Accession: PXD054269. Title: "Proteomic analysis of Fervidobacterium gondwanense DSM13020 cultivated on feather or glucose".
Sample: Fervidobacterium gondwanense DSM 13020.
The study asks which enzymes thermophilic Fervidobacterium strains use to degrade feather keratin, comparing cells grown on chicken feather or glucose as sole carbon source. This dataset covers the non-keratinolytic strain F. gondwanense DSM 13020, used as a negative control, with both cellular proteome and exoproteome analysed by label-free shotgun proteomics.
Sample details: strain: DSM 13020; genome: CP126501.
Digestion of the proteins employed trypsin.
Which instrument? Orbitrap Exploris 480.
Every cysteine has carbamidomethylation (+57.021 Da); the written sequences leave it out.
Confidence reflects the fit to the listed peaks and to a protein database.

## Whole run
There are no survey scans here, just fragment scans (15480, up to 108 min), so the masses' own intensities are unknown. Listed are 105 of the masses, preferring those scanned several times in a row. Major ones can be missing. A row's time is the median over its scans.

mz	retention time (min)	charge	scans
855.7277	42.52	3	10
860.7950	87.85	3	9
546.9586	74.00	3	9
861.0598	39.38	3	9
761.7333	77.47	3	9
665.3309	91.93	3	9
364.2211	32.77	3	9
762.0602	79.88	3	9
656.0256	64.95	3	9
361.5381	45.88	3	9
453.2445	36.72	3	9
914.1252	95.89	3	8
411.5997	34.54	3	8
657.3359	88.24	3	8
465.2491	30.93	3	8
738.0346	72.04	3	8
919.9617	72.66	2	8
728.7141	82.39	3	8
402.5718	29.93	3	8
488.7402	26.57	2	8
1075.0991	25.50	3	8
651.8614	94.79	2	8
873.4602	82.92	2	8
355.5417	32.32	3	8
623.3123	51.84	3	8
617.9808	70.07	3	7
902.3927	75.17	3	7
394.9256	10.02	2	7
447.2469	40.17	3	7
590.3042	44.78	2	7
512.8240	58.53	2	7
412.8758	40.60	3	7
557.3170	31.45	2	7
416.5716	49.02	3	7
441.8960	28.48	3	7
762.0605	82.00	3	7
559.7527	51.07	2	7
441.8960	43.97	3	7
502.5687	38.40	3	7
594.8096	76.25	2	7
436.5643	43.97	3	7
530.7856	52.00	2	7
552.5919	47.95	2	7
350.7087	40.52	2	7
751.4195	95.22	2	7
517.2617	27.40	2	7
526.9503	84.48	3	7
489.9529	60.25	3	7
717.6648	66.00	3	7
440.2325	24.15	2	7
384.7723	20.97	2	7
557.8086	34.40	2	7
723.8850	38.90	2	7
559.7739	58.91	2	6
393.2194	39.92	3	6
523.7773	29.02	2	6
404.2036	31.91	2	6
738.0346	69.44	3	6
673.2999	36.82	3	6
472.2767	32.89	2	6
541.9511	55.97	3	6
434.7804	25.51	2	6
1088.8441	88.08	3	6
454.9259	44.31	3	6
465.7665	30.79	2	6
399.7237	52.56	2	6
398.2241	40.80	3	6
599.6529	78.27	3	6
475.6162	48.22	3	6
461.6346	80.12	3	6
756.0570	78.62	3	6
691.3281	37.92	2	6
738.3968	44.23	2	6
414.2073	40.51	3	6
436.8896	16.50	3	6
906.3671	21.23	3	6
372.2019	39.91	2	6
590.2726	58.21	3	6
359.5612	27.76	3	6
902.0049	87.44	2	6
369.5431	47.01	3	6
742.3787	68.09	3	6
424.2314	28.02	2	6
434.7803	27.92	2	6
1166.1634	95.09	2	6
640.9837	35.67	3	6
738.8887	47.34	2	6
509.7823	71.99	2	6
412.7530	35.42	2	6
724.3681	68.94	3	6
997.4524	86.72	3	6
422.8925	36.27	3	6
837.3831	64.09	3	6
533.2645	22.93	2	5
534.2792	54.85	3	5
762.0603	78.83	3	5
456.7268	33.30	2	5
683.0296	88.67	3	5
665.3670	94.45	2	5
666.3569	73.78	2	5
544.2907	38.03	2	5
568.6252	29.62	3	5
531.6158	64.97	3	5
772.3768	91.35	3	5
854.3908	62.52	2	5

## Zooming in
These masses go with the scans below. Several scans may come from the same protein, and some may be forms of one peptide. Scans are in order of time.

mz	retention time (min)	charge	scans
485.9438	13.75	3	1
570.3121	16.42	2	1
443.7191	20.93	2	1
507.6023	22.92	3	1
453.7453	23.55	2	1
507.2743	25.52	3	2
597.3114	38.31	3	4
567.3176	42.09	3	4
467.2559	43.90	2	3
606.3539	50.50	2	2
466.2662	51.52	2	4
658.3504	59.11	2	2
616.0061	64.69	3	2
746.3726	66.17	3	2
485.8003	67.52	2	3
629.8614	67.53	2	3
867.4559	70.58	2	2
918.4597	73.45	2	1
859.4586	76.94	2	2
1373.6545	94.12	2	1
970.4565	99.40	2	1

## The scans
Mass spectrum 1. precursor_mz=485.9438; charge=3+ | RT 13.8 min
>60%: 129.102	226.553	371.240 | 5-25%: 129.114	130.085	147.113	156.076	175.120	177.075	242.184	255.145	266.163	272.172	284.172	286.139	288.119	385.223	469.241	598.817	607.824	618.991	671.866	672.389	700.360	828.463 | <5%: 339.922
Marked peaks: y1-H2O = 129.10 | y11-H2O²⁺ = 598.82 | y6 = 700.36 | y12²⁺ = 671.87 | y1 = 147.11 | y11²⁺ = 607.82 | y3 = 385.22 | y7 = 828.46 | y2 = 284.17 | y2-H2O = 266.16 | int. ESA = 288.12 | y1-NH3 = 130.09 | b2 = 242.18
Assignment: LKESAVKDTVTHK
How sure: 0.99
Protein: Elongation factor G (SAMN02745226_00200, A0A1M7RV98)

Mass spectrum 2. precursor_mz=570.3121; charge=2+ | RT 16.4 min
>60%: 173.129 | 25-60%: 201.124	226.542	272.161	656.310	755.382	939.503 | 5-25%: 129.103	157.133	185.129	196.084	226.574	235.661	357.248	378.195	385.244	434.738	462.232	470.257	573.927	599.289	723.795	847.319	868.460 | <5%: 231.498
Marked peaks: a2 = 173.13 | y10 = 939.50 | b2 = 201.12 | b3 = 272.16 | y7 = 656.31 | y8 = 755.38 | y9 = 868.46 | y5 = 462.23 | y10²⁺ = 470.26 | y1-H2O = 129.10 | y8²⁺ = 378.20 | int. AL = 185.13 | y6 = 599.29 | b4 = 385.24 | int. AL-CO = 157.13 | a4 = 357.25 | y9²⁺ = 434.74
Assignment: TVALVGHNGSGK
How sure: 0.99
Protein: Elongation factor G (SAMN02745226_00200, A0A1M7RV98)

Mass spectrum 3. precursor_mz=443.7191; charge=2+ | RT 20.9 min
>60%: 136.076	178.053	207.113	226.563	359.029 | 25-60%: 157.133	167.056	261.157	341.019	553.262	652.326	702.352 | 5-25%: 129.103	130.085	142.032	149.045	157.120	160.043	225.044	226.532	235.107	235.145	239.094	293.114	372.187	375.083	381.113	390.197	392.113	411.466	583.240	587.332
Marked peaks: imm. Y = 136.08 | a2 = 207.11 | y6 = 652.33 | y3 = 261.16 | y5 = 553.26 | y4 = 390.20 | b2 = 235.11 | y1-H2O = 129.10 | y4-H2O = 372.19 | y1-NH3 = 130.09
Assignment: AYVYEGGK
How sure: 0.99
Protein: Elongation factor G (SAMN02745226_00200, A0A1M7RV98)

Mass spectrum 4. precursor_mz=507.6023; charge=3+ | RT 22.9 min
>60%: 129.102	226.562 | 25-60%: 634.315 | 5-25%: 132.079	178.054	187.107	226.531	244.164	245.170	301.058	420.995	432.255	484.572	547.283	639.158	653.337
Marked peaks: y6 = 634.32 | y4 = 432.26 | y12²⁺ = 653.34 | y5 = 547.28
Assignment: SKSDIDKISN[Deamidated]GLSR
How sure: 0.90
Protein: Elongation factor G (SAMN02745226_00200, A0A1M7RV98)

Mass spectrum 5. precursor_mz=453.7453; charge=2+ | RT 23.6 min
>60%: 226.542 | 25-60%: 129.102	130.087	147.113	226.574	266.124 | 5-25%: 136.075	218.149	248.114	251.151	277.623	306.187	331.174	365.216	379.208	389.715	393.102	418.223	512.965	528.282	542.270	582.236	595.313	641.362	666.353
Marked peaks: b3 = 266.12 | y1 = 147.11 | y1-NH3 = 130.09 | y1-H2O = 129.10 | y6²⁺ = 389.72 | y5 = 641.36 | b4 = 379.21 | b5 = 542.27 | y7²⁺ = 418.22 | y4 = 528.28 | y2 = 218.15 | y3 = 365.22 | imm. Y = 136.08 | int. HL = 251.15 | b3-H2O = 248.11
Assignment: AGHLYFAK
How sure: 0.99
Protein: Elongation factor G (SAMN02745226_00200, A0A1M7RV98)

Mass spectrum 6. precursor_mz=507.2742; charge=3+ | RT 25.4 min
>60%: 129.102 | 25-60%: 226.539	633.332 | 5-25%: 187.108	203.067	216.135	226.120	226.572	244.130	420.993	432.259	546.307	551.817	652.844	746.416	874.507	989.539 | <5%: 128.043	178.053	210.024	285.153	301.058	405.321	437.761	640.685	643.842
Compared with scan 4, this peptide measures about 0.98 Da lighter. Shared peaks include scan 4's y4. Moved by the same mass, divided by the ion's charge: scan 4's y5 to 546.31, y6 to 633.33, y12²⁺ to 652.84.
Marked peaks: y6 = 633.33 | y7 = 746.42 | y12²⁺ = 652.84 | y9 = 989.54 | b2 = 216.14 | int. DK = 244.13 | y4 = 432.26 | y5 = 546.31 | y8 = 874.51 | int. SD = 203.07 | y10²⁺ = 551.82 | y12-H2O²⁺ = 643.84 | y8²⁺ = 437.76 | b3-H2O = 285.15
Assignment: SKSDIDKISNGLSR
How sure: 0.99
Protein: Elongation factor G (SAMN02745226_00200, A0A1M7RV98)

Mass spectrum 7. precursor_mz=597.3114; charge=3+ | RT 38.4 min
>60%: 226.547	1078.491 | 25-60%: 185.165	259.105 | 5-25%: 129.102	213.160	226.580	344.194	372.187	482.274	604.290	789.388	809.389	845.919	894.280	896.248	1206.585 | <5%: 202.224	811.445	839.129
Marked peaks: y10 = 1078.49 | a2 = 185.17 | int. SGN = 259.11 | y15²⁺ = 789.39 | int. ISGN = 372.19 | b2 = 213.16 | y7 = 809.39 | y11 = 1206.59
Assignment: VISGNLKPGDAFNNTSR
How sure: 0.90
Protein: Elongation factor G (SAMN02745226_00200, A0A1M7RV98)

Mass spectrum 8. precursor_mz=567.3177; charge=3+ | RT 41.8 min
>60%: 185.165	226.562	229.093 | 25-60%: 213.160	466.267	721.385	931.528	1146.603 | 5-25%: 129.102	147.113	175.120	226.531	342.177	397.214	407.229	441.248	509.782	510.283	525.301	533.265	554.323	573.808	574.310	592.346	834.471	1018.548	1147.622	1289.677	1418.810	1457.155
Marked peaks: a2 = 185.17 | int. NN = 229.09 | y11 = 1146.60 | y6 = 721.39 | b2 = 213.16 | y8²⁺ = 466.27 | y8 = 931.53 | y9 = 1018.55 | b12-H2O = 1147.62 | y5 = 592.35 | y1-H2O = 129.10 | y3 = 407.23 | int. INN = 342.18 | y9²⁺+i = 510.28 | y11²⁺+i = 574.31 | y11²⁺ = 573.81 | y7 = 834.47 | b4 = 441.25 | int. PLEGK = 525.30 | y1 = 147.11 | y9²⁺ = 509.78 | b5 = 554.32
Assignment: VINNIGASPLEGKPYK
How sure: 0.99
Protein: Elongation factor G (SAMN02745226_00200, A0A1M7RV98)

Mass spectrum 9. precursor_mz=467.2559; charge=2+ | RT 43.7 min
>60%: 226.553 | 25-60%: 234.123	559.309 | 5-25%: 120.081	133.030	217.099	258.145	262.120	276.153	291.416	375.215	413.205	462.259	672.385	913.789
Marked peaks: y5 = 559.31 | a2 = 234.12 | b2 = 262.12 | imm. F = 120.08 | int. PSVE = 413.21 | y2 = 276.15 | y6 = 672.39 | y2-H2O = 258.15 | y4 = 462.26
Assignment: NFIPSVEK
How sure: 0.99
Protein: Elongation factor G (SAMN02745226_00200, A0A1M7RV98)

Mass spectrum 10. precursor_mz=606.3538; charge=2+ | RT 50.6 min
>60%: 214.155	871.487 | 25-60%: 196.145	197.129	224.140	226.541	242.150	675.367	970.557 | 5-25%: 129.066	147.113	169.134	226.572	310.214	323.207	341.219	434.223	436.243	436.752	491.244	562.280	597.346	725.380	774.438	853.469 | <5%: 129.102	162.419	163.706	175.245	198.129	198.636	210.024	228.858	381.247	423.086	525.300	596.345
Marked peaks: y9 = 871.49 | a2 = 214.16 | b2 = 242.15 | y7 = 675.37 | int. VP = 197.13 | b2-H2O = 224.14 | y10 = 970.56 | y6 = 562.28 | int. VP-CO = 169.13 | b3-H2O = 323.21 | y9²⁺ = 436.24 | y5 = 491.24 | b3 = 341.22 | y8 = 774.44 | y4 = 434.22 | y1 = 147.11 | int. AG = 129.07 | int. IVP = 310.21 | y9-H2O = 853.47 | parent-H2O²⁺ = 597.35 | y1-H2O = 129.10 | int. PVLAGS = 525.30 | int. PVLA = 381.25
Assignment: QIVPVLAGSAEK
How sure: 0.99
Protein: Elongation factor G (SAMN02745226_00200, A0A1M7RV98)

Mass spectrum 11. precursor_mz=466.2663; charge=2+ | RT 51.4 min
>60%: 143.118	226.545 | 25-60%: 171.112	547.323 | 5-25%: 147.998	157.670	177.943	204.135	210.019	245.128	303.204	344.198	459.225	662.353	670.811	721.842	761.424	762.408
Marked peaks: a2 = 143.12 | y5 = 547.32 | b2 = 171.11 | y7 = 761.42 | y6 = 662.35 | y3 = 303.20 | int. PF = 245.13 | y2 = 204.14 | int. VDPF = 459.23 | int. PFV = 344.20
Assignment: AVVDPFVGK
How sure: 0.99
Protein: Elongation factor G (SAMN02745226_00200, A0A1M7RV98)

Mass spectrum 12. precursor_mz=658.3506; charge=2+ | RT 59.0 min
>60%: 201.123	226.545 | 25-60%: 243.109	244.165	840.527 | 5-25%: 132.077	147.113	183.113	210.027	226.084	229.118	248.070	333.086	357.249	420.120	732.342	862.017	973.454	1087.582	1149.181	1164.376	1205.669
Marked peaks: a2 = 201.12 | y2 = 244.17 | y1 = 147.11 | y10 = 1087.58 | y3 = 357.25 | int. CGD = 333.09 | int. SCGD = 420.12 | b2 = 229.12
Assignment: EVSCGDIVVLPK
How sure: 0.90
Protein: Elongation factor G (SAMN02745226_00200, A0A1M7RV98)

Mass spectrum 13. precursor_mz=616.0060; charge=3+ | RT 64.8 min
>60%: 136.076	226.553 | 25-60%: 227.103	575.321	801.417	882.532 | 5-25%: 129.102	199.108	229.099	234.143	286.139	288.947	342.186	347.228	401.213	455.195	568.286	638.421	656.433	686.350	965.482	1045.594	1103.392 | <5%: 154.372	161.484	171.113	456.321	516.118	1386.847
Marked peaks: imm. Y = 136.08 | y5 = 575.32 | y7 = 801.42 | int. PE = 227.10 | b8 = 882.53 | int. PE-CO = 199.11 | y7²⁺ = 401.21 | b6-H2O = 638.42 | int. PMI = 342.19 | int. PM = 229.10 | b6 = 656.43 | y2 = 234.14 | y3 = 347.23 | b9 = 1045.59 | y1-H2O = 129.10 | int. PEPM = 455.20 | y6-H2O = 686.35 | b4 = 456.32
Assignment: KLTIISPEYPEPMISK
How sure: 0.90
Protein: Elongation factor G (SAMN02745226_00200, A0A1M7RV98)

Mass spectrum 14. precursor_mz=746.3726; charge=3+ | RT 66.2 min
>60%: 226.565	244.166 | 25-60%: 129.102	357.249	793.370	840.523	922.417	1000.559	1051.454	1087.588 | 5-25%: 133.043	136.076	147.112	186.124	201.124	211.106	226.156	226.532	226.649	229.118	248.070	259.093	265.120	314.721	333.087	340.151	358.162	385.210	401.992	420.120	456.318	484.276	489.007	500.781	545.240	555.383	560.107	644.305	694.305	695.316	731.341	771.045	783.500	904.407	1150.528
Against scan 12, the neutral mass is about 921.41 Da heavier. Recurring here: that scan's y1, y2, y3 and y10. Shifted by that mass: scan 12's b2 to 1150.53 (b10 here).
Marked peaks: y2 = 244.17 | y8 = 840.52 | y10 = 1087.59 | y9 = 1000.56 | b9 = 1051.45 | y3 = 357.25 | b8 = 922.42 | b7 = 793.37 | y1-H2O = 129.10 | int. EE = 259.09 | int. CGD = 333.09 | b6 = 694.31 | y1 = 147.11 | int. SCGD = 420.12 | int. EV = 229.12 | y4 = 456.32 | y2-H2O = 226.16 | imm. Y = 136.08 | int. SC = 248.07 | int. EVE = 358.16 | int. GDIV = 385.21 | y9²⁺ = 500.78 | int. EV-CO = 201.12 | y5 = 555.38 | b10 = 1150.53 | imm. C(cam) = 133.04 | b2 = 186.12 | int. EV-H2O = 211.11 | y7 = 783.50 | int. EVE-H2O = 340.15 | int. TY = 265.12 | b8-H2O = 904.41
Assignment: GKDTYEVEEVSCGDIVVLPK
How sure: 0.99
Protein: Elongation factor G (SAMN02745226_00200, A0A1M7RV98)

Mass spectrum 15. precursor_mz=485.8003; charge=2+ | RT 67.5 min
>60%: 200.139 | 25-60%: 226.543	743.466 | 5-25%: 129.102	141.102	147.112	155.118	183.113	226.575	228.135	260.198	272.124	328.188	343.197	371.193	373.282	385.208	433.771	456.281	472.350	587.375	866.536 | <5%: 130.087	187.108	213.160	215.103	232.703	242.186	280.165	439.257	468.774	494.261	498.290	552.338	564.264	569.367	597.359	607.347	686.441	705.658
Marked peaks: a2 = 200.14 | y7 = 743.47 | int. GVDV = 371.19 | y2 = 260.20 | b2 = 228.14 | int. GVD = 272.12 | y3 = 373.28 | y1 = 147.11 | y4 = 472.35 | y5 = 587.38 | int. IGVD = 385.21 | int. DVL = 328.19 | y1-H2O = 129.10 | y6 = 686.44 | int. VD = 215.10 | y1-NH3 = 130.09 | y5-H2O = 569.37 | int. VD-CO = 187.11 | int. VL = 213.16 | y2-H2O = 242.19
Assignment: NIGVDVLLK
How sure: 0.99
Protein: Elongation factor G (SAMN02745226_00200, A0A1M7RV98)

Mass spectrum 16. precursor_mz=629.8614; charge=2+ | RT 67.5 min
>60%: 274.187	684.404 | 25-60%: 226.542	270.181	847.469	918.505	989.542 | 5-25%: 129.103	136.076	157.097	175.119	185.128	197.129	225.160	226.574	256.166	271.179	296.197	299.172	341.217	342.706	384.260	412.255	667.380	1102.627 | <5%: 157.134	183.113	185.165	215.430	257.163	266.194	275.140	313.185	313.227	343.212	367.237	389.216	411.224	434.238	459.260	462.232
Marked peaks: y6 = 684.40 | y2 = 274.19 | y7 = 847.47 | y8 = 918.51 | y9 = 989.54 | b3 = 270.18 | a2 = 129.10 | b2 = 157.10 | b4 = 341.22 | int. LA = 185.13 | int. LAA = 256.17 | a5 = 384.26 | b5 = 412.26 | imm. Y = 136.08 | y6²⁺ = 342.71 | y10 = 1102.63 | y1 = 175.12 | y6-NH3 = 667.38 | int. PVV = 296.20 | int. PV = 197.13 | y3 = 389.22 | int. YPVV = 459.26 | int. PVVD = 411.22 | int. LA-CO = 157.13 | y2-NH3 = 257.16
Assignment: GVLAAYPVVDVR
How sure: 0.99
Protein: Elongation factor G (SAMN02745226_00200, A0A1M7RV98)

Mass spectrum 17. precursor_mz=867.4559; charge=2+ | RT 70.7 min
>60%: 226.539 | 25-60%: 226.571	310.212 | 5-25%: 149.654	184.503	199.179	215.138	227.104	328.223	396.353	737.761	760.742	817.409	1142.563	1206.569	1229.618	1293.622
Marked peaks: b3-H2O = 310.21 | y10 = 1206.57 | y7 = 817.41 | y10-CH4SO = 1142.56 | b2 = 215.14 | b3 = 328.22
Assignment: LTIISPEYPEPM[Oxidation]ISK
How sure: 0.90
Protein: Elongation factor G (SAMN02745226_00200, A0A1M7RV98)

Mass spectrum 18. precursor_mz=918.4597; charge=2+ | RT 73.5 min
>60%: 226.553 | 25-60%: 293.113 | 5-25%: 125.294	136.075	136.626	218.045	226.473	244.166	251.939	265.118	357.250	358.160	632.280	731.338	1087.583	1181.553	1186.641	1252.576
Against scan 14, the neutral mass is about 401.19 Da lighter. The peaks in common include that scan's y2, y3 and y10. Moved by the same mass: that scan's b6 to 293.11 (b2 here).
Marked peaks: b2 = 293.11 | y2 = 244.17 | y10 = 1087.58 | int. EVE = 358.16 | a2 = 265.12 | imm. Y = 136.08 | y3 = 357.25 | y11 = 1186.64
Assignment: YEVEEVSCGDIVVLPK
How sure: 0.90
Protein: Elongation factor G (SAMN02745226_00200, A0A1M7RV98)

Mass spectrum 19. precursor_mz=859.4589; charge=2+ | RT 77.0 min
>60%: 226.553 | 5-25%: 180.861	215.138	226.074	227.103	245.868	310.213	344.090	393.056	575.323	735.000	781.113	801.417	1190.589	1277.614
Against scan 17, the neutral mass is about 15.99 Da lighter. Shared peaks include that scan's b2. Moved by the same mass: scan 17's y7 to 801.42, y10 to 1190.59.
Marked peaks: b3-H2O = 310.21 | y10 = 1190.59 | y11 = 1277.61 | y5 = 575.32 | y7 = 801.42 | b2 = 215.14
Assignment: LTIISPEYPEPMISK
How sure: 0.90
Protein: Elongation factor G (SAMN02745226_00200, A0A1M7RV98)

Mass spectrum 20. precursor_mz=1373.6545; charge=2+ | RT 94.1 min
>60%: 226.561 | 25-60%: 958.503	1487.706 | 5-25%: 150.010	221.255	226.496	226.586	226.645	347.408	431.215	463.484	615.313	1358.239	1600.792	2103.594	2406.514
Marked peaks: y13 = 1487.71 | y8 = 958.50 | y14 = 1600.79 | y5 = 615.31 | b4 = 431.22
Assignment: STLESGDEVEVIPSETDPFVGYTFK
How sure: 0.60
Other contenders: anything else, 0.40
Protein: Elongation factor G (SAMN02745226_00200, A0A1M7RV98), if the peptide is right

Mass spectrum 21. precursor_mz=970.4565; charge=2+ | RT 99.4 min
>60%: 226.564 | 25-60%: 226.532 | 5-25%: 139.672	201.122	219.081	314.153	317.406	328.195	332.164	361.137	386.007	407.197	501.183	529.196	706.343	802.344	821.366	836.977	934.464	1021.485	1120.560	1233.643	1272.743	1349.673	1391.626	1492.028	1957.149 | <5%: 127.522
Marked peaks: y10 = 1120.56 | y9 = 1021.49 | b3-H2O = 314.15 | b3 = 332.16 | b2 = 219.08 | y11 = 1233.64 | y3 = 407.20 | y6 = 706.34 | y8 = 934.46 | y7 = 821.37 | b7-H2O = 802.34
Assignment: MSIMEDIVSLDDALMEK
How sure: 0.99
Protein: Elongation factor G (SAMN02745226_00200, A0A1M7RV98)

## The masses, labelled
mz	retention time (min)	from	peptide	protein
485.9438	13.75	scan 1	LKESAVKDTVTHK	Elongation factor G (A0A1M7RV98)
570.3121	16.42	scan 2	TVALVGHNGSGK	Elongation factor G (A0A1M7RV98)
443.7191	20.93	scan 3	AYVYEGGK	Elongation factor G (A0A1M7RV98)
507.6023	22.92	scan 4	SKSDIDKISN[Deamidated]GLSR	Elongation factor G (A0A1M7RV98)
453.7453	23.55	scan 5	AGHLYFAK	Elongation factor G (A0A1M7RV98)
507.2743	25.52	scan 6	SKSDIDKISNGLSR	Elongation factor G (A0A1M7RV98)
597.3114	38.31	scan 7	VISGNLKPGDAFNNTSR	Elongation factor G (A0A1M7RV98)
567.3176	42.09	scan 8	VINNIGASPLEGKPYK	Elongation factor G (A0A1M7RV98)
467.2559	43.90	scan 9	NFIPSVEK	Elongation factor G (A0A1M7RV98)
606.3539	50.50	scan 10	QIVPVLAGSAEK	Elongation factor G (A0A1M7RV98)
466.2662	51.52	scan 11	AVVDPFVGK	Elongation factor G (A0A1M7RV98)
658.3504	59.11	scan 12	EVSCGDIVVLPK	Elongation factor G (A0A1M7RV98)
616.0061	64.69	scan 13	KLTIISPEYPEPMISK	Elongation factor G (A0A1M7RV98)
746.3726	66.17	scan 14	GKDTYEVEEVSCGDIVVLPK	Elongation factor G (A0A1M7RV98)
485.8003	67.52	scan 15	NIGVDVLLK	Elongation factor G (A0A1M7RV98)
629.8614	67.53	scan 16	GVLAAYPVVDVR	Elongation factor G (A0A1M7RV98)
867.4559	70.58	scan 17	LTIISPEYPEPM[Oxidation]ISK	Elongation factor G (A0A1M7RV98)
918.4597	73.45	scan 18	YEVEEVSCGDIVVLPK	Elongation factor G (A0A1M7RV98)
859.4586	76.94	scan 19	LTIISPEYPEPMISK	Elongation factor G (A0A1M7RV98)
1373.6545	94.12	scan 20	STLESGDEVEVIPSETDPFVGYTFK (uncertain)	Elongation factor G (A0A1M7RV98), if the peptide is right
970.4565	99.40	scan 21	MSIMEDIVSLDDALMEK	Elongation factor G (A0A1M7RV98)

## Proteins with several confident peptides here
- Scans 1, 2, 3, 4, 5, 6, 7, 8, 9, 10, 11, 12, 13, 14, 15, 16, 17, 18, 19 and 21: 18 peptides of Elongation factor G (SAMN02745226_00200, A0A1M7RV98). These scans cover residues 8-19, 172-179, 198-214, 238-274, 300-308, 314-330, 336-376, 379-394, 400-413, 520-527 and 536-547 of its 685 residues. Scan 20 may belong here too.